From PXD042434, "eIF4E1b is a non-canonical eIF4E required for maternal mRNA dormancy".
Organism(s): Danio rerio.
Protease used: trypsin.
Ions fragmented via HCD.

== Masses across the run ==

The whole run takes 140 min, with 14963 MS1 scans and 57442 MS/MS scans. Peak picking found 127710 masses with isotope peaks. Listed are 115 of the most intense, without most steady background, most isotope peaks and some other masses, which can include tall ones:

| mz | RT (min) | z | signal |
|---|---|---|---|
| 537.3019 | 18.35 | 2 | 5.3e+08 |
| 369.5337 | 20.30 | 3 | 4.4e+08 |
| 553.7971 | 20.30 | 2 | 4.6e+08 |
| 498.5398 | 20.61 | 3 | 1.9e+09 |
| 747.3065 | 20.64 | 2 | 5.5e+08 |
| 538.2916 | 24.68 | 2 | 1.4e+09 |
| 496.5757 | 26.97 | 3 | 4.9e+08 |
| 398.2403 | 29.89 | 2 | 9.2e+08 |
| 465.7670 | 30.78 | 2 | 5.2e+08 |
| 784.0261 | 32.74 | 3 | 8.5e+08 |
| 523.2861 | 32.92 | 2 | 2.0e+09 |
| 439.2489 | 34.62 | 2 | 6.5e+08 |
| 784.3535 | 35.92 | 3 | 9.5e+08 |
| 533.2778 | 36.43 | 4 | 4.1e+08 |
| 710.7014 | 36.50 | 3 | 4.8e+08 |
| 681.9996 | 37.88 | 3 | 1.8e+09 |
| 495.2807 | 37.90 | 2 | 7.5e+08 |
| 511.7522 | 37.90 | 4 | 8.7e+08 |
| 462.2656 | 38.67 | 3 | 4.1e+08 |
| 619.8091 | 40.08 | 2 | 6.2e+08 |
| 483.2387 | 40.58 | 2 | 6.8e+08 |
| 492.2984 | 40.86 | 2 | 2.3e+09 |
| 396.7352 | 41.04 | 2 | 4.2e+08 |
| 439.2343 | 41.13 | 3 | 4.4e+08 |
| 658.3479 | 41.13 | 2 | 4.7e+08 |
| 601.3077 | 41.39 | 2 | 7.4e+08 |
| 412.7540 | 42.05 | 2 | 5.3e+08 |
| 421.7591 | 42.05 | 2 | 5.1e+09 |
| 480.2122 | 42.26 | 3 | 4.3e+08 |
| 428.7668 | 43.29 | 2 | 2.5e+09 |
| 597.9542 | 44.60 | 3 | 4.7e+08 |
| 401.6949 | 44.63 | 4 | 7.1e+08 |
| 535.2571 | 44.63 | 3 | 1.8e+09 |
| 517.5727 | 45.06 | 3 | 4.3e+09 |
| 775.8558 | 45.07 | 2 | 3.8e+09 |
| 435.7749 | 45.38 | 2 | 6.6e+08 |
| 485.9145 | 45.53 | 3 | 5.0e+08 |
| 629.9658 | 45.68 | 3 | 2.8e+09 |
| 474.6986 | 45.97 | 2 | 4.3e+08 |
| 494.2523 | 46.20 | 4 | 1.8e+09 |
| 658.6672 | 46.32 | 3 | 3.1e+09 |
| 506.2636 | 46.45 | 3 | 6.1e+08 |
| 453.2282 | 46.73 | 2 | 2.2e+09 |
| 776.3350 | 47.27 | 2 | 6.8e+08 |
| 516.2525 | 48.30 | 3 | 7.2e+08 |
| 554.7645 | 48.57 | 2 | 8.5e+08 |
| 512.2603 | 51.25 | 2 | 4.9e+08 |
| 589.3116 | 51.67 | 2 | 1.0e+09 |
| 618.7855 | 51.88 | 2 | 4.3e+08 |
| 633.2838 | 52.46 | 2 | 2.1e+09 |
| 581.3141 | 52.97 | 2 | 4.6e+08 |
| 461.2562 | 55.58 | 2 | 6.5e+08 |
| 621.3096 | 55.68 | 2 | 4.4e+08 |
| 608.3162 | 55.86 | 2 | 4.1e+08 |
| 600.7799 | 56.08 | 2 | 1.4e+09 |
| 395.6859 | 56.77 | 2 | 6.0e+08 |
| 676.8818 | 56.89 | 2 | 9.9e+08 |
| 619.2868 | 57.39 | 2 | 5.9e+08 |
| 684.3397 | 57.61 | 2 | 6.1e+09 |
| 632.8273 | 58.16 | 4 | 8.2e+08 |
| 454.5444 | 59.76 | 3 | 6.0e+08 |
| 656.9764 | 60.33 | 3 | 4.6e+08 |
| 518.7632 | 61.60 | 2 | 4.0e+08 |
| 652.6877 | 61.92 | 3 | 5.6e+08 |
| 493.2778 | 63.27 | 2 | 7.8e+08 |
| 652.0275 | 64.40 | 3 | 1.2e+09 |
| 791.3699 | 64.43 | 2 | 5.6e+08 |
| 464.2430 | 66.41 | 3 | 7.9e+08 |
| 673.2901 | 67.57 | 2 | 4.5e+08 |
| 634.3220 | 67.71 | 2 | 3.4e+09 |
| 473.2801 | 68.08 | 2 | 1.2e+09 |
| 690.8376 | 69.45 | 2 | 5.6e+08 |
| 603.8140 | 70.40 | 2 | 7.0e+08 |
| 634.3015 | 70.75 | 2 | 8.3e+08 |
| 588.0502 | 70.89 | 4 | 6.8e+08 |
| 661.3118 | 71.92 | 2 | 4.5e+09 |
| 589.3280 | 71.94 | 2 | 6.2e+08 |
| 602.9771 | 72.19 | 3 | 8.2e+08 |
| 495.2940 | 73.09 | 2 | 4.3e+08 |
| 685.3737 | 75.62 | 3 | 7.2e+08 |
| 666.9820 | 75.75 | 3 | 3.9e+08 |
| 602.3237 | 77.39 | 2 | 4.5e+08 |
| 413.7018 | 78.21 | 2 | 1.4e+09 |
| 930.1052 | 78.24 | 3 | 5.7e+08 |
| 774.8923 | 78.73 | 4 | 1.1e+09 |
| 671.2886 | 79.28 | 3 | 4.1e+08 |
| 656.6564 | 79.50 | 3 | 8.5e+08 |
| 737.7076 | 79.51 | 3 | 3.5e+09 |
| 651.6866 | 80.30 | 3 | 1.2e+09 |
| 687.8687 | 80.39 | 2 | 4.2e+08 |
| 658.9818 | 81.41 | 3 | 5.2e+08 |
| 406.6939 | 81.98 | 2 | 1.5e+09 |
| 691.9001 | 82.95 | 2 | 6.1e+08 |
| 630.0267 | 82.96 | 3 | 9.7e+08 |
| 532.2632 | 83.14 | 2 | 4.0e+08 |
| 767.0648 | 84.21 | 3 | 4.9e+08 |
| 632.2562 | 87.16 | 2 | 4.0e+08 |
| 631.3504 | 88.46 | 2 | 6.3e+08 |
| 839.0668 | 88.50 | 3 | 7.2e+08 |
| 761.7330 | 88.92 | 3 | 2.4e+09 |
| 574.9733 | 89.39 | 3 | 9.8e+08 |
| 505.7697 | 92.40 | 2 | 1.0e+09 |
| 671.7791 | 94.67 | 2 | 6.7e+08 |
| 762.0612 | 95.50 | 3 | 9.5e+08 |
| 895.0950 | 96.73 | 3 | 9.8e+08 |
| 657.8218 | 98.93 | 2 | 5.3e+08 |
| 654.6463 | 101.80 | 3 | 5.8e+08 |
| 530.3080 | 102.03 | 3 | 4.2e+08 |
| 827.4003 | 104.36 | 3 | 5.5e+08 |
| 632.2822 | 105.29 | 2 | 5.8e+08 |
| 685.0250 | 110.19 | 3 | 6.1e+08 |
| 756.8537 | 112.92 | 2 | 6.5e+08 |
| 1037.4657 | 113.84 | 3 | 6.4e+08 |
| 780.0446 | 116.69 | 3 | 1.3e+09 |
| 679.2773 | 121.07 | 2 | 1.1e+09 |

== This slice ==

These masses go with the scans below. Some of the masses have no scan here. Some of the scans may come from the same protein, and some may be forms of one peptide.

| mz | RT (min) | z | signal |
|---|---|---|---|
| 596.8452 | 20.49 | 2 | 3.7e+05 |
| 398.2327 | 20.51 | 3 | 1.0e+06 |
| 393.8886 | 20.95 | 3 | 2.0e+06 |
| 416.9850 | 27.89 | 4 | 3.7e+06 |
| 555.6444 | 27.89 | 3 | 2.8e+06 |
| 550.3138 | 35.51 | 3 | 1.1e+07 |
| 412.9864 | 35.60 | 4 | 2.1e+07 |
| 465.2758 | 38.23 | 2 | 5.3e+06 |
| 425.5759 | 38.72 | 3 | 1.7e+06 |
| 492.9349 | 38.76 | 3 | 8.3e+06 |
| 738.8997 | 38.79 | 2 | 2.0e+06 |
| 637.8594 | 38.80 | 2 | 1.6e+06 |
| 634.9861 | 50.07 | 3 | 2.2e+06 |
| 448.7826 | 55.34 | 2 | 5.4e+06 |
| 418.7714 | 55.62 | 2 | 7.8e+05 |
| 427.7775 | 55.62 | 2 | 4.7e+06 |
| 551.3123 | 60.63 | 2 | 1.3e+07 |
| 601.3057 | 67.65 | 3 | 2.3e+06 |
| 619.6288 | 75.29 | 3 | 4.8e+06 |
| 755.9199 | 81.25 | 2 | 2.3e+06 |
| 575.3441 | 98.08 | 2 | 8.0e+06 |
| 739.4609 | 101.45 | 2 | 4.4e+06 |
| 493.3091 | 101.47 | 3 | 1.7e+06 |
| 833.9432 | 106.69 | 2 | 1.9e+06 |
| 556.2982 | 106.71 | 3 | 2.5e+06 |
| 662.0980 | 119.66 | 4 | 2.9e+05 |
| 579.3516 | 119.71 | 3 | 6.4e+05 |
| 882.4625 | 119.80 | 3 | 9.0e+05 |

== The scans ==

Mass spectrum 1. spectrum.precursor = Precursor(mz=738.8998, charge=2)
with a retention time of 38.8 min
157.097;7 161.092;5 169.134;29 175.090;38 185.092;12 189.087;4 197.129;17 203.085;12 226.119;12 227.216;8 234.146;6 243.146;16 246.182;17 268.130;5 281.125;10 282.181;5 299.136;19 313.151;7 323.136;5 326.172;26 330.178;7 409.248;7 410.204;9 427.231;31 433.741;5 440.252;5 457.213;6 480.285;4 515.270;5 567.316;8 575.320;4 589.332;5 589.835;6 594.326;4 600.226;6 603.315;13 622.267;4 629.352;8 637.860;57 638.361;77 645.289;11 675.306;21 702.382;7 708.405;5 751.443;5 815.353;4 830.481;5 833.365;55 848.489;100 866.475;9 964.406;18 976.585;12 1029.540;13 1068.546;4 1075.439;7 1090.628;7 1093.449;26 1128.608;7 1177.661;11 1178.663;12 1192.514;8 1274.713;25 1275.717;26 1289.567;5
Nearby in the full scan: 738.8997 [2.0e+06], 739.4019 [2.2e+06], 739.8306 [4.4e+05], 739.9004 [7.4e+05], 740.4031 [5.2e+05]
Hits:
- AMPSNKPLASAYVK: 99%
From: Vitellogenin 2 (vtg2, Q1MTC4)
Peak labels: y2 (246.182) | y3 (409.248) | y4 (480.285) | y5 (567.316) | y7 (751.443) | y8 (848.489) | y9 (976.585) | y10 (1090.628) | y11 (1177.661) | y11 2+ (589.332) | y12 (1274.713) | y12 2+ (637.860) | b2 (203.085) | b11 (1068.546) | y8-H2O (830.481) | y12-NH3 2+ (629.352) | a2 (175.090) | PS-CO internal (157.097) | PS internal (185.092) | NK internal (243.146) | PSN-H2O internal (281.125) | PLA internal (282.181) | PSN internal (299.136) | SNK internal (330.178) | PSNK internal (427.231) | PLASA internal (440.252) | PLASAY internal (603.315) | y11 2+ iso1 (589.835) | y12 2+ iso1 (638.361) | y11 iso1 (1178.663) | y12 iso1 (1275.717)

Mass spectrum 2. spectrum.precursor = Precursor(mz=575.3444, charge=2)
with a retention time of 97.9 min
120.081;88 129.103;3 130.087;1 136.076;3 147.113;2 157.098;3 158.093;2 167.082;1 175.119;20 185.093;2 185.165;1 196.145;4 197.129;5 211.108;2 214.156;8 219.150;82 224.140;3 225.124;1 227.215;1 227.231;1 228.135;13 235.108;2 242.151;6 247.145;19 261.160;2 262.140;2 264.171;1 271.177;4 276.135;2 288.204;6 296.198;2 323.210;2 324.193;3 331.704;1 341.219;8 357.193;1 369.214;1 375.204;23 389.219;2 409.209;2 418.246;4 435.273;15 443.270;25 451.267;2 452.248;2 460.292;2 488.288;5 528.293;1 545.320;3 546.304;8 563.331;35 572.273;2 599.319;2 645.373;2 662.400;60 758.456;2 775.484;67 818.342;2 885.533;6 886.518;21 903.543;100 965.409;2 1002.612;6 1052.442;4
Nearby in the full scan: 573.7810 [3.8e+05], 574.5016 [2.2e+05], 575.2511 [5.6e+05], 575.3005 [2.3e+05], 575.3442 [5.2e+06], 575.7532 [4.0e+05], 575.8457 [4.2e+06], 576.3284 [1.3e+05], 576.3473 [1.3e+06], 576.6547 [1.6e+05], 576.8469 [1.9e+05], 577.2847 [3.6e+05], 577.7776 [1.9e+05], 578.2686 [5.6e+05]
Hits:
- FVQLVQFLR: 99%
From: Vitellogenin 2 (vtg2, Q1MTC4)
Peak labels: y1 (175.119) | y2 (288.204) | y3 (435.273) | y4 (563.331) | y5 (662.400) | y5 2+ (331.704) | y6 (775.484) | y7 (903.543) | y8 (1002.612) | b2 (247.145) | b3 (375.204) | b4 (488.288) | y1-NH3 (158.093) | y2-NH3 (271.177) | y3-NH3 (418.246) | y4-H2O (545.320) | y4-NH3 (546.304) | y5-NH3 (645.373) | y6-NH3 (758.456) | y7-NH3 (886.518) | b3-H2O (357.193) | a2 (219.150) | a4 (460.292) | QL-CO internal (214.156) | VQ internal (228.135) | QL internal (242.151) | FL internal (261.160) | QF internal (276.135) | VQL internal (341.219) | QFL internal (389.219) | immonium F (120.081)

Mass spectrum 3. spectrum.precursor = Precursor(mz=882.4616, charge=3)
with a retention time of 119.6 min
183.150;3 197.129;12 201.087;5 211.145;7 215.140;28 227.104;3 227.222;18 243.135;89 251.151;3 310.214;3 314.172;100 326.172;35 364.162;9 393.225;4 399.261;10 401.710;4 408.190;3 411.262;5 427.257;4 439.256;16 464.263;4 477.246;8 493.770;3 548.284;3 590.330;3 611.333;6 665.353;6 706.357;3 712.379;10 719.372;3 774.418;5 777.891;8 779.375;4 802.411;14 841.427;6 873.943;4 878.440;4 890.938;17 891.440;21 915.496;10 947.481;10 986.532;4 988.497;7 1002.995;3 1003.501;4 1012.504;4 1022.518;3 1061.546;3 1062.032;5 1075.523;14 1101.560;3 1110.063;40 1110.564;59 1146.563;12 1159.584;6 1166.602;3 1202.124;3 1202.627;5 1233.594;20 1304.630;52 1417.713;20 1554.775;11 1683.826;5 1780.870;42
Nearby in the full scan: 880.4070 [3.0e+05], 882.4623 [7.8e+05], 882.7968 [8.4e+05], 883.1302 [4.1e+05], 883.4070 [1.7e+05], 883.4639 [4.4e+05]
Hits:
- IEALPVELPEHIASASFETFAFAR: 99%
From: Vitellogenin 2 (vtg2, Q1MTC4)
Peak labels: y3 (393.225) | y4 (464.263) | y5 (611.333) | y6 (712.379) | y7 (841.427) | y8 (988.497) | y9 (1075.523) | y10 (1146.563) | y11 (1233.594) | y12 (1304.630) | y13 (1417.713) | y14 (1554.775) | y14 2+ (777.891) | y15 (1683.826) | y16 (1780.870) | y16 2+ (890.938) | y17 2+ (947.481) | y19 2+ (1061.546) | y20 2+ (1110.063) | y21 2+ (1166.602) | y22 2+ (1202.124) | b2 (243.135) | b3 (314.172) | b4 (427.257) | y18-H2O 2+ (1002.995) | a2 (215.140) | a4 (399.261) | LP-CO internal (183.150) | PV internal (197.129) | EA internal (201.087) | LP internal (211.145) | PE internal (227.104) | HI internal (251.151) | LPV internal (310.214) | PVE internal (326.172) | PEH internal (364.162) | LPVE internal (439.256) | LPEH internal (477.246) | PEHIA internal (548.284) | PVELPE internal (665.353) | y16 2+ iso1 (891.440) | y18-H2O 2+ iso1 (1003.501) | y20 2+ iso1 (1110.564) | y22 2+ iso1 (1202.627)

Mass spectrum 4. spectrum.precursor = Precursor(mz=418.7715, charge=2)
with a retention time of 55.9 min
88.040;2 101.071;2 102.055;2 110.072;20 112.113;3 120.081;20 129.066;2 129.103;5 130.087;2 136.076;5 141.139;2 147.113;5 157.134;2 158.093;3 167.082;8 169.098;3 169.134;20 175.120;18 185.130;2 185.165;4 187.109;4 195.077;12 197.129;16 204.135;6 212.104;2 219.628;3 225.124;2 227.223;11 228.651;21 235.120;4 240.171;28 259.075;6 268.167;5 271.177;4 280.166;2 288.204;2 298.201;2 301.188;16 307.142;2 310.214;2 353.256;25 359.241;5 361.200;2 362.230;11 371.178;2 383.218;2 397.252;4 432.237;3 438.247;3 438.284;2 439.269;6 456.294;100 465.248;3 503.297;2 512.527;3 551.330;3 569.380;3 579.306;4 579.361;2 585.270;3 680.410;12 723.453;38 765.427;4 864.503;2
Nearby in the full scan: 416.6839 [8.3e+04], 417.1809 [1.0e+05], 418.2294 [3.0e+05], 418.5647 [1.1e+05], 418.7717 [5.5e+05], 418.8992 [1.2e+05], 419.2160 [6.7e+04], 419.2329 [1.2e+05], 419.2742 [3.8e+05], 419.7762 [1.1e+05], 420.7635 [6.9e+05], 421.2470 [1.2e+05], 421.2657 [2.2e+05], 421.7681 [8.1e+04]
Hits:
- IAT(-h2o)IPALR: 90%
From: Vitellogenin 2 (vtg2, Q1MTC4)
Peak labels: y1 (175.120) | y2 (288.204) | y3 (359.241) | y4 (456.294) | y4 2+ (228.651) | y5 (569.380) | y7 (723.453) | y7 2+ (362.230) | b2 (185.130) | b3 (268.167) | y1-NH3 (158.093) | y2-NH3 (271.177) | y4-H2O (438.284) | y4-NH3 (439.269) | a2 (157.134) | a3 (240.171) | PA internal (169.098) | T(-h2o)I-CO internal (169.134) | T(-h2o)I internal (197.129)

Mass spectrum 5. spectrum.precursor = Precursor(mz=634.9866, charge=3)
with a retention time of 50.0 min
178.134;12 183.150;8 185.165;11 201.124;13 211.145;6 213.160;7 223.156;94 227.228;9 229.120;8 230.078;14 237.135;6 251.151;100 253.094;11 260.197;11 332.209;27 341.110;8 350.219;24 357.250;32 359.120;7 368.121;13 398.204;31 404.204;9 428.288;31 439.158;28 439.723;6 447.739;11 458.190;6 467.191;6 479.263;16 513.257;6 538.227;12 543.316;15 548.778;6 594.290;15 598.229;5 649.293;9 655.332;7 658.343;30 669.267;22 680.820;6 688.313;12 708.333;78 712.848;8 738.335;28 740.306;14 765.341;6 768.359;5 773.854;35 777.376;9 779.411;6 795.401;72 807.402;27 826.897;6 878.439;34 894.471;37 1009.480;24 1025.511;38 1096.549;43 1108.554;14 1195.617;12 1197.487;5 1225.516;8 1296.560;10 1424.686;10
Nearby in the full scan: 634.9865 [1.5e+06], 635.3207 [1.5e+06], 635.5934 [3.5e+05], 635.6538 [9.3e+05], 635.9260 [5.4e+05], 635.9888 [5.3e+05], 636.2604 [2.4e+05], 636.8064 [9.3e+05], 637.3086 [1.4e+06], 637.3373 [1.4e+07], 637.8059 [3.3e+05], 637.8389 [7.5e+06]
Hits:
- HLVEN(deam)NVAMVHDDAPLK: 98%
From: Vitellogenin 2 (vtg2, Q1MTC4)
Peak labels: y2 (260.197) | y3 (357.250) | y4 (428.288) | y5 (543.316) | y6 (658.343) | y7 (795.401) | y7 2+ (398.204) | y8 (894.471) | y8 2+ (447.739) | y9 (1025.511) | y9 2+ (513.257) | y10 (1096.549) | y10 2+ (548.778) | y11 (1195.617) | y12 2+ (655.332) | y13 (1424.686) | y13 2+ (712.848) | y14 2+ (777.376) | y15 2+ (826.897) | b2 (251.151) | b3 (350.219) | b4 (479.263) | b5 (594.290) | b6 (708.333) | b7 (807.402) | b7 2+ (404.204) | b8 (878.439) | b8 2+ (439.723) | b9 (1009.480) | b10 (1108.554) | b12 2+ (680.820) | b13 2+ (738.335) | b14 2+ (773.854) | y14-H2O 2+ (768.359) | b3-H2O (332.209) | b14-NH3 2+ (765.341) | a2 (223.156) | a7 (779.411) | PL-CO internal (183.150) | LV-CO internal (185.165) | VE-CO internal (201.124) | PL internal (211.145) | LV internal (213.160) | VE internal (229.120) | N(deam)N internal (230.078) | VH internal (237.135) | HD internal (253.094) | EN(deam)N-H2O internal (341.110) | EN(deam)N internal (359.120) | HDD internal (368.121) | HDDA internal (439.158) | VEN(deam)N internal (458.190) | VHDD internal (467.191)

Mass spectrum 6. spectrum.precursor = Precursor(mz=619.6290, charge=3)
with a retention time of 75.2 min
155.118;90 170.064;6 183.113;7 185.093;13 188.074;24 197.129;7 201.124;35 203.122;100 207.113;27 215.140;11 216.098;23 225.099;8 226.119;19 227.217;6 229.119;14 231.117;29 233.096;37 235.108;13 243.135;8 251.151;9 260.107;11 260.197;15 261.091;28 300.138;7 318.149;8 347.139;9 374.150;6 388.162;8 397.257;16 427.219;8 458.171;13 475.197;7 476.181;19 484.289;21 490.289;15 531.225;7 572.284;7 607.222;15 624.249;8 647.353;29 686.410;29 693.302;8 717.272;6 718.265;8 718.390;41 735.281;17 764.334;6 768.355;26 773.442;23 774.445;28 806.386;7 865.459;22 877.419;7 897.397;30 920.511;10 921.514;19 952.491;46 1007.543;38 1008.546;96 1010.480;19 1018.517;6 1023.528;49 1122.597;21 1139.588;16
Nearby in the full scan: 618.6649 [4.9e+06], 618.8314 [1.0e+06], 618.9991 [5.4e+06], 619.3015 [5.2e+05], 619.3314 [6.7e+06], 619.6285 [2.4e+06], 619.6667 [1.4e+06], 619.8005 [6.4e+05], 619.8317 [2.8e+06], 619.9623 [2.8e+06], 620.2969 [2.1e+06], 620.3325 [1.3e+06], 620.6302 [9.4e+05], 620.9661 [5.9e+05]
Hits:
- METNMQVASFAYSHIK: 99%
From: Vitellogenin 2 (vtg2, Q1MTC4)
Peak labels: y2 (260.197) | y3 (397.257) | y4 (484.289) | y5 (647.353) | y6 (718.390) | y7 (865.459) | y8 (952.491) | y9 (1023.528) | y10 (1122.597) | b2 (261.091) | b4 (476.181) | b5 (607.222) | b6 (735.281) | b4-H2O (458.171) | b6-H2O (717.272) | a2 (233.096) | TNM internal (347.139) | NMQ internal (374.150) | YSH internal (388.162) | TNMQ internal (475.197)

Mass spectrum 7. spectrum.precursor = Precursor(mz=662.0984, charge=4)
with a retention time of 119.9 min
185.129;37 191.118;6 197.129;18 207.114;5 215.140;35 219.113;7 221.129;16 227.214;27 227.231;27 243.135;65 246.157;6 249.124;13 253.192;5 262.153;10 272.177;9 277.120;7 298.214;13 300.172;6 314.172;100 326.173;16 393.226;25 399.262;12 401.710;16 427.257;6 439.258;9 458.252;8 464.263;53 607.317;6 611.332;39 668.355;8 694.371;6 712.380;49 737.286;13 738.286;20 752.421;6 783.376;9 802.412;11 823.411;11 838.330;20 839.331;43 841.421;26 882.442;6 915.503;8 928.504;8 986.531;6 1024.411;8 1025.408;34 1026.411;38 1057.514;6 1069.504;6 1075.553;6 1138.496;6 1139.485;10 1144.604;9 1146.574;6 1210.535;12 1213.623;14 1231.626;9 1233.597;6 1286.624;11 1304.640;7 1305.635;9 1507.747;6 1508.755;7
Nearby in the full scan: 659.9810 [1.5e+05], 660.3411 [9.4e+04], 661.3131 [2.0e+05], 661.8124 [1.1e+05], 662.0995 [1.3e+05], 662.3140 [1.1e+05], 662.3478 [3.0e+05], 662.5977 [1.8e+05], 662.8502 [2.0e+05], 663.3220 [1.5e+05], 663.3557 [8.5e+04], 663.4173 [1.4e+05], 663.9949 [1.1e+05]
The same neutral mass as scan 3, in a different charge state and at about the same time. The peaks in common include that scan's b4, y3, y4, y5, y6, y7, y11 and y12.
Hits:
- IEALPVELPEHIASASFETFAFAR: 99%
From: Vitellogenin 2 (vtg2, Q1MTC4)
Peak labels: y2 (246.157) | y3 (393.226) | y4 (464.263) | y5 (611.332) | y6 (712.380) | y7 (841.421) | y11 (1233.597) | y12 (1304.640) | b2 (243.135) | b3 (314.172) | b4 (427.257) | b7 (752.421) | y6-H2O (694.371) | y7-H2O (823.411) | y9-H2O (1057.514) | y12-H2O (1286.624) | a2 (215.140) | a4 (399.262) | AL internal (185.129) | FA-CO internal (191.118) | PV internal (197.129) | FA internal (219.113) | TF-CO internal (221.129) | TF internal (249.124) | FE internal (277.120) | PVE internal (326.173) | LPVE internal (439.258) | y12 iso1 (1305.635)

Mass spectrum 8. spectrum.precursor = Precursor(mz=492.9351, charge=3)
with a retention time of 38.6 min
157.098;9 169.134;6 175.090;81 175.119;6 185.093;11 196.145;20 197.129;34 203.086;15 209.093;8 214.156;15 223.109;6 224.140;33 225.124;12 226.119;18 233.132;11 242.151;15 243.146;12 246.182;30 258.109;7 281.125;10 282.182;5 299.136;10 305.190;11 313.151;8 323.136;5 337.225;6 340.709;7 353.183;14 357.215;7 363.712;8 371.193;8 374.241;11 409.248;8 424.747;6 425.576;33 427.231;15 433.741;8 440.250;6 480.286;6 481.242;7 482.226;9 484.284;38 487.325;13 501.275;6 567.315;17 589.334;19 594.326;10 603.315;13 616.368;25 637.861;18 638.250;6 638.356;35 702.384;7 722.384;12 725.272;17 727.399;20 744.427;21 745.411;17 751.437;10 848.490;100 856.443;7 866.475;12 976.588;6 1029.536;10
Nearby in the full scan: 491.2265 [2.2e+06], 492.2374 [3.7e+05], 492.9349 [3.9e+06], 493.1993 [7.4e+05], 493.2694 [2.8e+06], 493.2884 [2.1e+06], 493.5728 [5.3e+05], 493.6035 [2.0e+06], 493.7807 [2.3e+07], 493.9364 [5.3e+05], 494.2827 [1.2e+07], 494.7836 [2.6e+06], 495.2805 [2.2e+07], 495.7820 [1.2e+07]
The same neutral mass as scan 1, in a different charge state and at about the same time. The peaks in common include that scan's y3, y4, y5, y7, y8, y9, y11 2+ and y12 2+.
Hits:
- AMPSNKPLASAYVK: 99%
From: Vitellogenin 2 (vtg2, Q1MTC4)
Peak labels: y2 (246.182) | y3 (409.248) | y4 (480.286) | y5 (567.315) | y6 (638.356) | y7 (751.437) | y8 (848.490) | y8 2+ (424.747) | y9 (976.588) | y11 2+ (589.334) | y12 2+ (637.861) | y12 3+ (425.576) | b2 (203.086) | a2 (175.090) | PSN-H2O internal (281.125) | PLA internal (282.182) | PSN internal (299.136) | PSNK internal (427.231) | PLASA internal (440.250) | PLASAY internal (603.315)
Looks chimeric with: LQELEGAVK [z=2] - b2 (242.151) | b3 (371.193) | y4 (374.241) | y6 (616.368) | y7 (745.411)

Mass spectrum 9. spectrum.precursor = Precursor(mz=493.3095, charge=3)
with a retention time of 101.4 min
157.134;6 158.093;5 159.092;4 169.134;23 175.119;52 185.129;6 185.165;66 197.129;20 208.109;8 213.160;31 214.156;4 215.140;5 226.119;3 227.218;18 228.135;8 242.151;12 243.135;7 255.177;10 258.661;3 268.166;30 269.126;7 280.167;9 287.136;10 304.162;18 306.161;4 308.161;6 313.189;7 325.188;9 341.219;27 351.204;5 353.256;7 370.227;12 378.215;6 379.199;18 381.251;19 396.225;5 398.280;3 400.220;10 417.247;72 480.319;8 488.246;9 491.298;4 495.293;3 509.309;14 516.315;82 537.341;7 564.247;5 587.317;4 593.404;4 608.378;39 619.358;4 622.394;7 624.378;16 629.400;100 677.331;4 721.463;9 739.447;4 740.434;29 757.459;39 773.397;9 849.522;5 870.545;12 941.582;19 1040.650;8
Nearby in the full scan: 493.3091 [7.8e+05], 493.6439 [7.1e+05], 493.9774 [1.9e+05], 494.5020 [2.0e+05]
Hits:
- LVQPVALQLVLER: 99%
From: Vitellogenin 2 (vtg2, Q1MTC4)
Peak labels: y1 (175.119) | y2 (304.162) | y3 (417.247) | y4 (516.315) | y4 2+ (258.661) | y5 (629.400) | y6 (757.459) | y7 (870.545) | y8 (941.582) | y9 (1040.650) | b2 (213.160) | b3 (341.219) | b5 (537.341) | b6 (608.378) | b7 (721.463) | b8 (849.522) | y1-NH3 (158.093) | y2-NH3 (287.136) | y3-NH3 (400.220) | y6-H2O (739.447) | y6-NH3 (740.434) | y6-H2O 2+ (370.227) | y11-H2O 2+ (624.378) | a2 (185.165) | AL-CO internal (157.134) | PV-CO internal (169.134) | AL internal (185.129) | PV internal (197.129) | LQ-CO internal (214.156) | LE-CO internal (215.140) | QP internal (226.119) | VQ internal (228.135) | LQ internal (242.151) | LE internal (243.135) | PVA internal (268.166) | ALQ internal (313.189) | VQP internal (325.188) | PVAL internal (381.251) | QPVA internal (396.225) | PVALQ internal (509.309) | PVALQL internal (622.394)

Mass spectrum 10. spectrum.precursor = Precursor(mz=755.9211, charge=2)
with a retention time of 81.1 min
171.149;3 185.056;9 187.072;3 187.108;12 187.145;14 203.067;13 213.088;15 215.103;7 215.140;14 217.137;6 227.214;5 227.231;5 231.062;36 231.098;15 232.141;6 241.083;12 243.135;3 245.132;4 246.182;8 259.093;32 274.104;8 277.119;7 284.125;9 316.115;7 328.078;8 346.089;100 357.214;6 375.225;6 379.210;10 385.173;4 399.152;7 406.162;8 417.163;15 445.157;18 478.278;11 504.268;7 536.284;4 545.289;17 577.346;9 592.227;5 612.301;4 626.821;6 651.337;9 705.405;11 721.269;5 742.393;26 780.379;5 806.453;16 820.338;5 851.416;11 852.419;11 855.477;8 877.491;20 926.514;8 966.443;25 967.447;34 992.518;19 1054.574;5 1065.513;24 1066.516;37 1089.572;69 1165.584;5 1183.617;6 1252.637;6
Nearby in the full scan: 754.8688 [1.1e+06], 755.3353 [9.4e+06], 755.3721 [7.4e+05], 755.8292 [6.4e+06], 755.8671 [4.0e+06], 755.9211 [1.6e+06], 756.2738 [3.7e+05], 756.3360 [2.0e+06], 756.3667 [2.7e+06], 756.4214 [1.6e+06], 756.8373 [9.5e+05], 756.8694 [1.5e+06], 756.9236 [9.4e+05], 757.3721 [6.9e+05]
Hits:
- TIIEQALPMVNGPK: 85%
- something unlisted: 15%
From: Vitellogenin 2 (vtg2, Q1MTC4)
Peak labels: y7 (742.393) | y8 (855.477) | y9 (926.514) | y10 (1054.574) | y11 (1183.617) | b2 (215.140) | a2 (187.145)

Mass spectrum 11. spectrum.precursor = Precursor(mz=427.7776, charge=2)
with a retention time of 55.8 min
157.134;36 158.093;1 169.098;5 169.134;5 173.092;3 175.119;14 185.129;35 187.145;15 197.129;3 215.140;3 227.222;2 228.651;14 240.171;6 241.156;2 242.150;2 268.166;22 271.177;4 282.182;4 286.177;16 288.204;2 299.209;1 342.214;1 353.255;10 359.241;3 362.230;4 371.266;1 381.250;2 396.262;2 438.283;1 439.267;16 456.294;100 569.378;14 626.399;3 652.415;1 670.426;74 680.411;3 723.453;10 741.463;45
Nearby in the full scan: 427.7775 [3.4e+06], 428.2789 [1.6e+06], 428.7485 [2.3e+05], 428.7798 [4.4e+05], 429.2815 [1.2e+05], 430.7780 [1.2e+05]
Compared with scan 4, the neutral mass is about 18.01 Da heavier. Shared peaks include scan 4's b2, y1, y2, y3, y4, y4 2+ and y5. Shifted by that mass: that scan's b3 to 286.177, y7 to 741.463.
Hits:
- IATIPALR: 99%
From: Vitellogenin 2 (vtg2, Q1MTC4)
Peak labels: y1 (175.119) | y2 (288.204) | y3 (359.241) | y4 (456.294) | y4 2+ (228.651) | y5 (569.378) | y6 (670.426) | y7 (741.463) | b2 (185.129) | b3 (286.177) | y1-NH3 (158.093) | y2-NH3 (271.177) | y3-NH3 (342.214) | y4-H2O (438.283) | y4-NH3 (439.267) | y6-H2O (652.415) | y7-H2O (723.453) | y7-H2O 2+ (362.230) | b3-H2O (268.166) | b4-H2O (381.250) | a2 (157.134) | PA internal (169.098) | AT internal (173.092) | TI-CO internal (187.145) | TI-H2O internal (197.129) | TI internal (215.140) | IPA internal (282.182)

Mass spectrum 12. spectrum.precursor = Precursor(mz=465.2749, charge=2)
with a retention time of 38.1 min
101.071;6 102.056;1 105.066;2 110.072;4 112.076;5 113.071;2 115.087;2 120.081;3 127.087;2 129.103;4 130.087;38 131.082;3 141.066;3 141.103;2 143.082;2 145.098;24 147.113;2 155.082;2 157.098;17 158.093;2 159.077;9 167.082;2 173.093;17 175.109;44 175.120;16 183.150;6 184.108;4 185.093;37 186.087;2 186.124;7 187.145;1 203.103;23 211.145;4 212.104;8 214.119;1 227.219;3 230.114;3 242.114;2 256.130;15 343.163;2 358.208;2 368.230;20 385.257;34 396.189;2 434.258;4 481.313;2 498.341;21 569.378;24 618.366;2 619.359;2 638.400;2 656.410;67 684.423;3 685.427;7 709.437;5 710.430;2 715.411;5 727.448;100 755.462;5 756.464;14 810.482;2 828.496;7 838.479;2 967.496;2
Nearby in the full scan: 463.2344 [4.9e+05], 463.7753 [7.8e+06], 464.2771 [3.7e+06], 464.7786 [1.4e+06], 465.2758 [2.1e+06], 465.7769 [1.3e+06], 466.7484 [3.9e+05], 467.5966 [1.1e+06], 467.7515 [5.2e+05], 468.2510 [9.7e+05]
Hits:
- TTASALPIR: 99%
From: Vitellogenin 2 (vtg2, Q1MTC4)
Peak labels: y1 (175.120) | y3 (385.257) | y4 (498.341) | y5 (569.378) | y6 (656.410) | y7 (727.448) | y8 (828.496) | b2 (203.103) | y1-NH3 (158.093) | y3-NH3 (368.230) | y4-NH3 (481.313) | y6-H2O (638.400) | y7-H2O (709.437) | y8-H2O (810.482) | b2-H2O (185.093) | b3-H2O (256.130) | b4-H2O (343.163) | a2 (175.109) | AS-CO internal (131.082) | AS-H2O internal (141.066) | TA-CO internal (145.098) | TA-H2O internal (155.082) | AS internal (159.077) | TA internal (173.093) | LP-CO internal (183.150) | LP internal (211.145) | ASA-H2O internal (212.104) | ASA internal (230.114)

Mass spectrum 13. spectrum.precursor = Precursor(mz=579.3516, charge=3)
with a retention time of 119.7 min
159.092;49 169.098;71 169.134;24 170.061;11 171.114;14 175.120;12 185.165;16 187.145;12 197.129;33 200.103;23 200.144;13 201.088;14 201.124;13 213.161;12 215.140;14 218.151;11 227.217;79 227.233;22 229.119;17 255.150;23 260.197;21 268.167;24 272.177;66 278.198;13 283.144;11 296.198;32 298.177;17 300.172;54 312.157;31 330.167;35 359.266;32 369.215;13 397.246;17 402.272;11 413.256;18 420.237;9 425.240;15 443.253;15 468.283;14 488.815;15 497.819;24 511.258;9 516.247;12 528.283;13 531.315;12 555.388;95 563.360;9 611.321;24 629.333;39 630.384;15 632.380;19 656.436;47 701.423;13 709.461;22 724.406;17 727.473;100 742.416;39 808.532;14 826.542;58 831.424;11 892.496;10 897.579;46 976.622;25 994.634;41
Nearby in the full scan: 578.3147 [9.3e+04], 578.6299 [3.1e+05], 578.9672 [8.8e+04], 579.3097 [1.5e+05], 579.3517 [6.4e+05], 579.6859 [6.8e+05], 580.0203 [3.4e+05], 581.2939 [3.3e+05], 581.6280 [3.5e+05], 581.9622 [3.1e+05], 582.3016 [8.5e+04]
Hits:
- WLLDTLPAVATPVVLK: 99%
From: Vitellogenin 2 (vtg2, Q1MTC4)
Peak labels: y2 (260.197) | y3 (359.266) | y5 (555.388) | y5 2+ (278.198) | y6 (656.436) | y7 (727.473) | y8 (826.542) | y9 (897.579) | y10 (994.634) | y10 2+ (497.819) | b2 (300.172) | b3 (413.256) | b4 (528.283) | b5 (629.333) | b6 (742.416) | y7-H2O (709.461) | y8-H2O (808.532) | y10-H2O (976.622) | y10-H2O 2+ (488.815) | b5-H2O (611.321) | b6-H2O (724.406) | b8-H2O (892.496) | a2 (272.177) | PA internal (169.098) | PV-CO internal (169.134) | AV internal (171.114) | VL-CO internal (185.165) | TL-CO internal (187.145) | PV internal (197.129) | LD-CO internal (201.124) | VL internal (213.161) | TL internal (215.140) | LD internal (229.119) | PAV internal (268.167) | PVV internal (296.198) | TPV internal (298.177) | LDT-H2O internal (312.157) | LDT internal (330.167) | VATP internal (369.215) | TPVV internal (397.246) | LLDT internal (443.253) | immonium W (159.092)

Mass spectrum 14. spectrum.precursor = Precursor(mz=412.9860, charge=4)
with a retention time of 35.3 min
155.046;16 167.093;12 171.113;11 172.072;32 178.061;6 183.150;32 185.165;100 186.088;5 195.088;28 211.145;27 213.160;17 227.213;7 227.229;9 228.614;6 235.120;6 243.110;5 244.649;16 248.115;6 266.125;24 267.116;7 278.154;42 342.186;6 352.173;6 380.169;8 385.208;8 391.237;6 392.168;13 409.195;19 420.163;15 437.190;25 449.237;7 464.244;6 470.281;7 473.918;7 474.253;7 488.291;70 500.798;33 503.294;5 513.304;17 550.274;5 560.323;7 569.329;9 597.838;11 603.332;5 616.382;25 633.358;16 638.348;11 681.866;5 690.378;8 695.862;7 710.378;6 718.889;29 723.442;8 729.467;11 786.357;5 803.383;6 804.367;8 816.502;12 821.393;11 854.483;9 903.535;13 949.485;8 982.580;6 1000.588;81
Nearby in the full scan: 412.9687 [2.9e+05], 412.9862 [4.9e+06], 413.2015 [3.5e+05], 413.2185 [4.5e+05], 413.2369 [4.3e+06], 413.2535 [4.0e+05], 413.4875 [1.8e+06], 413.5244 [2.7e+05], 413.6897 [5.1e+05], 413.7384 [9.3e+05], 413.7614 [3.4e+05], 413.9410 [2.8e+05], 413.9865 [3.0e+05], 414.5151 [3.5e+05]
Hits:
- VLGNAGHPSSLKPIMK: 99%
From: Vitellogenin 2 (vtg2, Q1MTC4)
Peak labels: y2 (278.154) | y3 (391.237) | y4 (488.291) | y4 2+ (244.649) | y5 (616.382) | y6 (729.467) | y7 (816.502) | y8 (903.535) | y9 (1000.588) | y9 2+ (500.798) | y10 2+ (569.329) | y11 2+ (597.838) | y12 2+ (633.358) | y13 2+ (690.378) | y14 2+ (718.889) | b2 (213.160) | y4-H2O (470.281) | y9-H2O (982.580) | y10-H2O 2+ (560.323) | y13-NH3 2+ (681.866) | y14-NH3 2+ (710.378) | a2 (185.165) | GH-CO internal (167.093) | LG internal (171.113) | GN internal (172.072) | PI-CO internal (183.150) | NA internal (186.088) | GH internal (195.088) | PI internal (211.145) | HP internal (235.120) | GNA internal (243.110) | AGH internal (266.125) | PIM internal (342.186) | NAGH internal (380.169) | PSSL internal (385.208) | PSSLK internal (513.304)

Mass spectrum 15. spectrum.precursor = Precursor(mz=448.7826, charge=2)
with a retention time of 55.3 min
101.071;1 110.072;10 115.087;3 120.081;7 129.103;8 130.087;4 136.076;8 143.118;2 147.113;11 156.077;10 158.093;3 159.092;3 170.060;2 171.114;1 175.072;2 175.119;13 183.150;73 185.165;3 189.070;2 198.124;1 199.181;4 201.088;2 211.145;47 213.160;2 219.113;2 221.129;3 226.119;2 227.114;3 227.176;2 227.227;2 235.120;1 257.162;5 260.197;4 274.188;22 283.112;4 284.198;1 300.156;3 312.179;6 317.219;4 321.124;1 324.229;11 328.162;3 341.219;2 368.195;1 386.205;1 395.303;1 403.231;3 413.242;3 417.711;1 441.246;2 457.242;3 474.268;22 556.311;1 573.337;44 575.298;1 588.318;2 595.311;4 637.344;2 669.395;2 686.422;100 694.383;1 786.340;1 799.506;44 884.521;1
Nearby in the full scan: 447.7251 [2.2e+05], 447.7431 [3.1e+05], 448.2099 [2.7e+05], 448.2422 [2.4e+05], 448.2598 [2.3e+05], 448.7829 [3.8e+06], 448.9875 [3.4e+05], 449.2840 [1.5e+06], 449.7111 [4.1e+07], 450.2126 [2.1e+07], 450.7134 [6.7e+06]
Hits:
- PLLVAEVR: 99%
From: Vitellogenin 2 (vtg2, Q1MTC4)
Peak labels: y1 (175.119) | y2 (274.188) | y3 (403.231) | y4 (474.268) | y5 (573.337) | y6 (686.422) | y7 (799.506) | b2 (211.145) | b3 (324.229) | y1-NH3 (158.093) | y2-NH3 (257.162) | y3-NH3 (386.205) | y4-NH3 (457.242) | y5-NH3 (556.311) | y6-NH3 (669.395) | a2 (183.150) | VA-CO internal (143.118) | VA internal (171.114) | LV-CO internal (185.165) | LL-CO internal (199.181) | AE internal (201.088) | LV internal (213.160) | LL internal (227.176) | LVA internal (284.198) | VAE internal (300.156) | LVAE internal (413.242)

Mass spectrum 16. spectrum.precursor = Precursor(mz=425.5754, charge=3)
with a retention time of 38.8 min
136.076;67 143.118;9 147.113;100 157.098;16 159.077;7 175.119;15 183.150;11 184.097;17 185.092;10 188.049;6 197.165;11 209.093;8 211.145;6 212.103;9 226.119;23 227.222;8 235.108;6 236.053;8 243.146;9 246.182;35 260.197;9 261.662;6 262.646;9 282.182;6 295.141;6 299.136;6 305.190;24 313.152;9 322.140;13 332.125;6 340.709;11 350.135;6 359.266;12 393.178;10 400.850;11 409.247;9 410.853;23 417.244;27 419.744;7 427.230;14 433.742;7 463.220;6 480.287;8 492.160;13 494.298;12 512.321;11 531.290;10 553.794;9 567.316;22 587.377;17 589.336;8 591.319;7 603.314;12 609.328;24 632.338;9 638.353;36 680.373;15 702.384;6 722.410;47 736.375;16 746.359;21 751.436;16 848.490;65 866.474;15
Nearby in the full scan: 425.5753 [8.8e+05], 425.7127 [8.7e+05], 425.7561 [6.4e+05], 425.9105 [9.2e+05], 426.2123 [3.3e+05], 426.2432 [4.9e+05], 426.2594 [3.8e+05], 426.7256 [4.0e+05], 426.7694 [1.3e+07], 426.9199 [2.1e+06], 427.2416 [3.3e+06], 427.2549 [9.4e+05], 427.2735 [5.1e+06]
Relative to scan 8, this peptide measures about 202.08 Da lighter. Recurring here: that scan's y2, y3, y4, y5, y6, y7, y8 and y11 2+.
Hits:
- PSNKPLASAYVK: 99%
From: Vitellogenin 2 (vtg2, Q1MTC4)
Peak labels: y1 (147.113) | y2 (246.182) | y3 (409.247) | y4 (480.287) | y5 (567.316) | y6 (638.353) | y7 (751.436) | y8 (848.490) | y11 2+ (589.336) | b2 (185.092) | b3 (299.136) | b4 (427.230) | b5 2+ (262.646) | b9 (866.474) | b9 2+ (433.742) | a2 (157.098) | AS internal (159.077) | PL-CO internal (183.150) | PL internal (211.145) | AY internal (235.108) | NK internal (243.146) | PLA internal (282.182) | SAY internal (322.140) | ASAY internal (393.178) | PLASAY internal (603.314) | immonium Y (136.076)

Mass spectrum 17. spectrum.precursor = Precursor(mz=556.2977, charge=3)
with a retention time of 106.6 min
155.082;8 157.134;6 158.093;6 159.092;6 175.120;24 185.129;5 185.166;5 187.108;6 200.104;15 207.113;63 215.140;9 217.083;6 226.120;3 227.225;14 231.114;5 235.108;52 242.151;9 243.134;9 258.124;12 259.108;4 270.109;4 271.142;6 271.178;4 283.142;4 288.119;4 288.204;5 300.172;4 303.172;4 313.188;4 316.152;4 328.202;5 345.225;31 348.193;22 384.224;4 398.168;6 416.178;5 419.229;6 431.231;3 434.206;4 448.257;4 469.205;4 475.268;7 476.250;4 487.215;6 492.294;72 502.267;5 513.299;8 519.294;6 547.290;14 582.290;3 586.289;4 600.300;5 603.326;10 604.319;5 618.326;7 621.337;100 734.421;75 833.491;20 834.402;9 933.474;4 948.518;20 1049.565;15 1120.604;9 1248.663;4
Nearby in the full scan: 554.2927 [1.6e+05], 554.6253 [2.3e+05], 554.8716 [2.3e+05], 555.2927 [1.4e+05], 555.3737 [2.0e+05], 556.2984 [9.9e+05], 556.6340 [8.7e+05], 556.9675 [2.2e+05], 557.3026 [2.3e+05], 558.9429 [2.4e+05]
Hits:
- AYLAGAATDVIEFGLR: 99%
From: Vitellogenin 2 (vtg2, Q1MTC4)
Peak labels: y1 (175.120) | y2 (288.204) | y3 (345.225) | y4 (492.294) | y5 (621.337) | y6 (734.421) | y7 (833.491) | y8 (948.518) | y9 (1049.565) | y10 (1120.604) | y12 (1248.663) | b2 (235.108) | b3 (348.193) | b4 (419.229) | b5 (476.250) | b6 (547.290) | b7 (618.326) | b9 (834.402) | b10 (933.474) | y1-NH3 (158.093) | y2-NH3 (271.178) | y3-NH3 (328.202) | y4-NH3 (475.268) | y5-H2O (603.326) | a2 (207.113) | a5 (448.257) | a6 (519.294) | LA-CO internal (157.134) | LA internal (185.129) | AGA internal (200.104) | IE-CO internal (215.140) | TD internal (217.083) | LAG internal (242.151) | IE internal (243.134) | ATD-H2O internal (270.109) | AGAA internal (271.142) | ATD internal (288.119) | LAGA internal (313.188) | TDV internal (316.152)

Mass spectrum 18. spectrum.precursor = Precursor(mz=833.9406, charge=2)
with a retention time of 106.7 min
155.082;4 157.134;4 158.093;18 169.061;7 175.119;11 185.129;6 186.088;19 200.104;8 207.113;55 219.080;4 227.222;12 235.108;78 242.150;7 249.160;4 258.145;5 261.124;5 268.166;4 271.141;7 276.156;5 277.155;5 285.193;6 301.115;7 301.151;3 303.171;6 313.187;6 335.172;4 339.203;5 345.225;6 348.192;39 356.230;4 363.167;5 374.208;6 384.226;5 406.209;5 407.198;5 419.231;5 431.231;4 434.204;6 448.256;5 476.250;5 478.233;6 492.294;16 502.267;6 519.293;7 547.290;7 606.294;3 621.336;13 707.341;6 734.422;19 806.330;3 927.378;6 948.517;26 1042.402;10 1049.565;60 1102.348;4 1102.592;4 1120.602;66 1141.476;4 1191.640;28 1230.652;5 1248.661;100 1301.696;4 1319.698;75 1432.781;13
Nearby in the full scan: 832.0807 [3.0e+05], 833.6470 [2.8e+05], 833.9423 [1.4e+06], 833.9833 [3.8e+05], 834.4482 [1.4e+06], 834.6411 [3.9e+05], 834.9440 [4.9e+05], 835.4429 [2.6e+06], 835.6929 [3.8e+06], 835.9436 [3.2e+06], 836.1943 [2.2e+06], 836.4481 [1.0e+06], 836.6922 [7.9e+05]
Same neutral mass as scan 17, in a different charge state and at about the same time. Recurring here: scan 17's y3, y4, y5, y6, y8, y9, y10 and y12.
Hits:
- AYLAGAATDVIEFGLR: 90%
From: Vitellogenin 2 (vtg2, Q1MTC4)
Peak labels: y1 (175.119) | y3 (345.225) | y4 (492.294) | y5 (621.336) | y6 (734.422) | y8 (948.517) | y9 (1049.565) | y10 (1120.602) | y11 (1191.640) | y12 (1248.661) | y13 (1319.698) | y14 (1432.781) | b2 (235.108) | b3 (348.192) | b4 (419.231) | b5 (476.250) | b6 (547.290) | y1-NH3 (158.093) | y10-H2O (1102.592) | y12-H2O (1230.652) | y13-H2O (1301.696) | a2 (207.113) | a5 (448.256) | a6 (519.293) | LA-CO internal (157.134) | LA internal (185.129) | AGA internal (200.104) | LAG internal (242.150) | YL-CO internal (249.160) | AGAA internal (271.141) | YL internal (277.155) | GAAT internal (301.151) | LAGA internal (313.187)

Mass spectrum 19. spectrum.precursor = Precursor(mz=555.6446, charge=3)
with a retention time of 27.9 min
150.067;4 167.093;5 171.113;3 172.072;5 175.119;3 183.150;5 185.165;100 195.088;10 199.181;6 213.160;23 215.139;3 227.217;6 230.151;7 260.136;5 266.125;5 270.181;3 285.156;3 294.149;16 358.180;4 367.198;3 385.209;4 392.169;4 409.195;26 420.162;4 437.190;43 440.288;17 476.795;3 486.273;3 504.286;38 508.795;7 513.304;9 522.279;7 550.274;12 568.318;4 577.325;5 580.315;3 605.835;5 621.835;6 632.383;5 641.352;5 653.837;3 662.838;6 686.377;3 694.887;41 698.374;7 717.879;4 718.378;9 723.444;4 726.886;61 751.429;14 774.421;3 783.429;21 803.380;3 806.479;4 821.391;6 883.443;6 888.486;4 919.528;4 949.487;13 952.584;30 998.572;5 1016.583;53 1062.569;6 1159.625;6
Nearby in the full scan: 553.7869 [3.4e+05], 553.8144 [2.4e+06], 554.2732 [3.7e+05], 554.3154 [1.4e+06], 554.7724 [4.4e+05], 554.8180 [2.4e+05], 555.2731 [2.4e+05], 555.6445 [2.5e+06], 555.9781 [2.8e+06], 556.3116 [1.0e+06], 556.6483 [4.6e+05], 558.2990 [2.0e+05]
Against scan 14, the neutral mass is about 16.00 Da heavier. The peaks in common include that scan's b2. Shifted by that mass: that scan's y2 to 294.149, y4 to 504.286, y5 to 632.383, y8 to 919.528, y9 to 1016.583.
Hits:
- VLGNAGHPSSLKPIM(ox)K: 99%
From: Vitellogenin 2 (vtg2, Q1MTC4)
Peak labels: y2 (294.149) | y4 (504.286) | y5 (632.383) | y8 (919.528) | y9 (1016.583) | y9 2+ (508.795) | y10 2+ (577.325) | y11 2+ (605.835) | y12 2+ (641.352) | y13 2+ (698.374) | y14 2+ (726.886) | y15 2+ (783.429) | b2 (213.160) | b3 (270.181) | y2-CH4SO (230.151) | y4-CH4SO (440.288) | y4-H2O (486.273) | y9-CH4SO (952.584) | y9-H2O (998.572) | y9-CH4SO 2+ (476.795) | y10-H2O 2+ (568.318) | y14-CH4SO 2+ (694.887) | y14-H2O 2+ (717.879) | y14-NH3 2+ (718.378) | y15-CH4SO 2+ (751.429) | y15-H2O 2+ (774.421) | b4-NH3 (367.198) | a2 (185.165) | GH-CO internal (167.093) | LG internal (171.113) | GN internal (172.072) | GH internal (195.088) | AGH internal (266.125) | LGN internal (285.156) | PIM(ox) internal (358.180) | PSSL internal (385.209) | PSSLK internal (513.304)

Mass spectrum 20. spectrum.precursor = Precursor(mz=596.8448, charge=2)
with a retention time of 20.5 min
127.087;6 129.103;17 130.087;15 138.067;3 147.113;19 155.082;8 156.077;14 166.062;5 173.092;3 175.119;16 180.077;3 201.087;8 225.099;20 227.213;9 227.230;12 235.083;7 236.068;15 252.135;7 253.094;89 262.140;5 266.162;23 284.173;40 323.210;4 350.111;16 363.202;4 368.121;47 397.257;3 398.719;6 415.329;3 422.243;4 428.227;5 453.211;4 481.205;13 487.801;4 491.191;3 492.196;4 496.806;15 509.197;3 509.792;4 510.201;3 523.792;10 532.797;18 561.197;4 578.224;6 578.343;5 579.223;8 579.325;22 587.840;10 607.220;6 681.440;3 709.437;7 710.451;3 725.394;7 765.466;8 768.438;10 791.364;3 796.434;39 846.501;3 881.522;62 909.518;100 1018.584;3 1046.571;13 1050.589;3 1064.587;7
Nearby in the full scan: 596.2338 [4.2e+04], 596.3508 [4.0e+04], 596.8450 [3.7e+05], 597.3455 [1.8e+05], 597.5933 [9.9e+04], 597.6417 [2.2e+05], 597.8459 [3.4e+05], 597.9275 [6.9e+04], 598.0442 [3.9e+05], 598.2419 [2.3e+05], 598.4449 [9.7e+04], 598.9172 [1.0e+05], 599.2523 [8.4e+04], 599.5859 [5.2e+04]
Hits:
- AEARPSIAIHK: 90%
From: Vitellogenin 2 (vtg2, Q1MTC4)
Peak labels: y1 (147.113) | y2 (284.173) | y3 (397.257) | y7 (765.466) | y9 2+ (496.806) | b2 (201.087) | b4 (428.227) | b7 (725.394) | b7 2+ (363.202) | b8 (796.434) | b8 2+ (398.719) | b9 (909.518) | b10 (1046.571) | b10 2+ (523.792) | y1-H2O (129.103) | y1-NH3 (130.087) | y2-H2O (266.162) | y9-H2O 2+ (487.801) | a2 (173.092) | a8 (768.438) | a9 (881.522) | a10 (1018.584) | precursor-H2O 2+ (587.840)

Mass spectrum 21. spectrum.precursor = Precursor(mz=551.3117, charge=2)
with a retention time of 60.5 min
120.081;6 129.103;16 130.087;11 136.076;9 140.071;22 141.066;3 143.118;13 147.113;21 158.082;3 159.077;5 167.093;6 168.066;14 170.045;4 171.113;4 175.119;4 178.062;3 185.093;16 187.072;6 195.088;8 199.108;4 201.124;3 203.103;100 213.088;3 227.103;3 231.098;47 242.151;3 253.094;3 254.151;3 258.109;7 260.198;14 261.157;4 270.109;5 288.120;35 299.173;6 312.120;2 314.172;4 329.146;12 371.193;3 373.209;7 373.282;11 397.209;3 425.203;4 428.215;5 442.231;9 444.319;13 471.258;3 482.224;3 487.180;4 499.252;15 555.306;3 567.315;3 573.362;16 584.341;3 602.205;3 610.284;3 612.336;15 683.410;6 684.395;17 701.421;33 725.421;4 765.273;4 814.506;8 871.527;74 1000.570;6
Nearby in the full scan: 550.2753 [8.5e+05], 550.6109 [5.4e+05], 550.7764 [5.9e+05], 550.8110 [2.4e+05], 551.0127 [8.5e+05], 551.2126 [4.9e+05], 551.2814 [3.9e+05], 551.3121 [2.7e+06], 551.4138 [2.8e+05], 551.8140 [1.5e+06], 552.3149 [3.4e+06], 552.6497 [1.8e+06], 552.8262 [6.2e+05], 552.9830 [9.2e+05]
Hits:
- TEGIQEALLK: 99%
From: Vitellogenin 2 (vtg2, Q1MTC4)
Peak labels: y1 (147.113) | y2 (260.198) | y3 (373.282) | y4 (444.319) | y5 (573.362) | y6 (701.421) | y7 (814.506) | y8 (871.527) | y9 (1000.570) | b2 (231.098) | b3 (288.120) | y1-H2O (129.103) | y1-NH3 (130.087) | y6-H2O (683.410) | y6-NH3 (684.395) | b2-H2O (213.088) | b3-H2O (270.109) | a2 (203.103) | GI-CO internal (143.118) | EG-CO internal (159.077) | GI internal (171.113) | EG internal (187.072) | IQ internal (242.151) | QE internal (258.109) | GIQ internal (299.173) | EAL internal (314.172) | QEA internal (329.146) | IQE internal (371.193) | EGIQ internal (428.215) | IQEA internal (442.231)

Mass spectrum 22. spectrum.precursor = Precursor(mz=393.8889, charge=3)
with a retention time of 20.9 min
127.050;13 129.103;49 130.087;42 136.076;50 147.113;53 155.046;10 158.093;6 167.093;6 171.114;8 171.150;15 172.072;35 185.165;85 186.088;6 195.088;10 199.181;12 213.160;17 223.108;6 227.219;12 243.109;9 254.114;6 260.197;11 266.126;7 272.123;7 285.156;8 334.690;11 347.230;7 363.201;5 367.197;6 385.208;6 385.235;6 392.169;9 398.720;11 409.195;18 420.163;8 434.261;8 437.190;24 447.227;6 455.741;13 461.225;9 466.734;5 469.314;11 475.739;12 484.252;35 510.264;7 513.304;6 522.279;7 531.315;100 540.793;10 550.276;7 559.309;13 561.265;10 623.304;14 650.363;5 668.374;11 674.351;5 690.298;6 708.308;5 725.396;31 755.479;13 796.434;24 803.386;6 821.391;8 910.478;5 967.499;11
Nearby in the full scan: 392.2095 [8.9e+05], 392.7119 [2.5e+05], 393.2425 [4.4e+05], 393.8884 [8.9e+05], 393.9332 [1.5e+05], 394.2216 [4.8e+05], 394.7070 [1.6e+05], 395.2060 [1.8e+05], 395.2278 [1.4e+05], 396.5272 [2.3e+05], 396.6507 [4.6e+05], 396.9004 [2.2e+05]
Compared with scan 14, this peptide measures about 469.27 Da lighter. Shared peaks include scan 14's b2. Shifted by that mass: that scan's y5 to 147.113 (y1 here), y6 to 260.197 (y2 here), y7 to 347.230 (y3 here), y8 to 434.261 (y4 here), y9 to 531.315 (y5 here).
Hits:
- VLGNAGHPSSLK: 99%
From: Vitellogenin 2 (vtg2, Q1MTC4)
Peak labels: y1 (147.113) | y2 (260.197) | y3 (347.230) | y4 (434.261) | y5 (531.315) | y6 (668.374) | y6 2+ (334.690) | y7 (725.396) | y7 2+ (363.201) | y8 (796.434) | y8 2+ (398.720) | y9 (910.478) | y9 2+ (455.741) | y10 (967.499) | y10 2+ (484.252) | y11 2+ (540.793) | b2 (213.160) | y1-H2O (129.103) | y1-NH3 (130.087) | y5-H2O (513.304) | y6-H2O (650.363) | y9-NH3 2+ (447.227) | y10-NH3 2+ (475.739) | b4-NH3 (367.197) | a2 (185.165) | NA-CO internal (158.093) | GH-CO internal (167.093) | LG internal (171.114) | GN internal (172.072) | NA internal (186.088) | GH internal (195.088) | GNA internal (243.109) | PSS-H2O internal (254.114) | AGH internal (266.126) | PSS internal (272.123) | LGN internal (285.156) | PSSL internal (385.208)

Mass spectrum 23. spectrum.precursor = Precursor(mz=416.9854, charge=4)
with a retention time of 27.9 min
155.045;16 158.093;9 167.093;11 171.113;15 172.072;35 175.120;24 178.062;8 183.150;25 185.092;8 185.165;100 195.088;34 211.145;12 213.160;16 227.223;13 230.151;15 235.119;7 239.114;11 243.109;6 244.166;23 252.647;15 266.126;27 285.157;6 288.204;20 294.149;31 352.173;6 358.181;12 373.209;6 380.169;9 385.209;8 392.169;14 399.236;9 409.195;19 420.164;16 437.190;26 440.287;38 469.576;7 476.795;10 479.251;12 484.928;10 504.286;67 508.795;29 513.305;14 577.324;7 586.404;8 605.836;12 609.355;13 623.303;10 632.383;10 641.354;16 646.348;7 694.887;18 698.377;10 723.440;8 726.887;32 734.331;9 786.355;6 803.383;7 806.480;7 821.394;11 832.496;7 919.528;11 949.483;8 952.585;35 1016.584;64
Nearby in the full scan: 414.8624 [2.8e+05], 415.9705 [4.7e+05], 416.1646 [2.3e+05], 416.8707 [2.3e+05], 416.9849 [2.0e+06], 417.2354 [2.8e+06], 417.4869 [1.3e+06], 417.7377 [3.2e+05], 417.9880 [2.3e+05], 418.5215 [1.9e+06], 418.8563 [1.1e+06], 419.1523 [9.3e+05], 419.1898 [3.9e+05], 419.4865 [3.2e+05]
The same neutral mass as scan 19, at another charge and at about the same time. Shared peaks include that scan's y8, y9, y9 2+, y10 2+, y11 2+, y12 2+, y13 2+ and y14 2+.
Hits:
- VLGNAGHPSSLKPIM(ox)K: 99%
From: Vitellogenin 2 (vtg2, Q1MTC4)
Peak labels: y2 (294.149) | y4 (504.286) | y4 2+ (252.647) | y5 (632.383) | y7 (832.496) | y8 (919.528) | y9 (1016.584) | y9 2+ (508.795) | y10 2+ (577.324) | y11 2+ (605.836) | y12 2+ (641.354) | y13 2+ (698.377) | y14 2+ (726.887) | y14 3+ (484.928) | b2 (213.160) | y2-CH4SO (230.151) | y4-CH4SO (440.287) | y9-CH4SO (952.585) | y9-CH4SO 2+ (476.795) | y12-CH4SO 2+ (609.355) | y14-CH4SO 2+ (694.887) | a2 (185.165) | GNA internal (243.109) | AGH internal (266.126) | LGN internal (285.157) | PIM(ox) internal (358.181) | NAGH internal (380.169) | PSSL internal (385.209) | PSSLK internal (513.305)

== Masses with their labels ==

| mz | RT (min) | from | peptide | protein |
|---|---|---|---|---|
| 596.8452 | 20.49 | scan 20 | AEARPSIAIHK | vtg2 |
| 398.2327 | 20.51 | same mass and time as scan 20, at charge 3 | AEARPSIAIHK | vtg2 |
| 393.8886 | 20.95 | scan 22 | VLGNAGHPSSLK | vtg2 |
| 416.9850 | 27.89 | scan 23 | VLGNAGHPSSLKPIM(ox)K | vtg2 |
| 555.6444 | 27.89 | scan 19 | VLGNAGHPSSLKPIM(ox)K | vtg2 |
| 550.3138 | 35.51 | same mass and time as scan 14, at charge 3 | VLGNAGHPSSLKPIMK | vtg2 |
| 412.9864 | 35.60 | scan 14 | VLGNAGHPSSLKPIMK | vtg2 |
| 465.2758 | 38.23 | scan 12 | TTASALPIR | vtg2 |
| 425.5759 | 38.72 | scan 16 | PSNKPLASAYVK | vtg2 |
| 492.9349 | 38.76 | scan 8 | AMPSNKPLASAYVK | vtg2 |
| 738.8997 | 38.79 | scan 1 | AMPSNKPLASAYVK | vtg2 |
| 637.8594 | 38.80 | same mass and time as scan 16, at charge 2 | PSNKPLASAYVK | vtg2 |
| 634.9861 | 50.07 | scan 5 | HLVEN(deam)NVAMVHDDAPLK | vtg2 |
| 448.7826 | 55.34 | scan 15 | PLLVAEVR | vtg2 |
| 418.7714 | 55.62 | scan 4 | IAT(-h2o)IPALR | vtg2 |
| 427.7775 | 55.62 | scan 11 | IATIPALR | vtg2 |
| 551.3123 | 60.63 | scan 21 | TEGIQEALLK | vtg2 |
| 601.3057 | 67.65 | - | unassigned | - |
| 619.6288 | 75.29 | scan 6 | METNMQVASFAYSHIK | vtg2 |
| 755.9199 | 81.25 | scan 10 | TIIEQALPMVNGPK | vtg2 |
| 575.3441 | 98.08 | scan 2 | FVQLVQFLR | vtg2 |
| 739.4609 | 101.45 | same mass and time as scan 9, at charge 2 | LVQPVALQLVLER | vtg2 |
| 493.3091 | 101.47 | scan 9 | LVQPVALQLVLER | vtg2 |
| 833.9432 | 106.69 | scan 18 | AYLAGAATDVIEFGLR | vtg2 |
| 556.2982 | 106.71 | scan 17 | AYLAGAATDVIEFGLR | vtg2 |
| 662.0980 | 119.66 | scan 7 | IEALPVELPEHIASASFETFAFAR | vtg2 |
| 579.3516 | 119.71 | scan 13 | WLLDTLPAVATPVVLK | vtg2 |
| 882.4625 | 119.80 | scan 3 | IEALPVELPEHIASASFETFAFAR | vtg2 |

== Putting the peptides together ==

- Scans 1, 2, 3, 4, 5, 6, 7, 8, 9, 10, 11, 12, 13, 14, 15, 16, 17, 18, 19, 20, 21, 22 and 23: 17 peptides of Vitellogenin 2 (vtg2, Q1MTC4). These scans cover residues 316-341, 364-379, 425-432, 483-498, 505-513, 532-544, 577-592, 668-693, 719-732, 746-759, 782-789, 845-855 and 897-920 of its 1631 residues.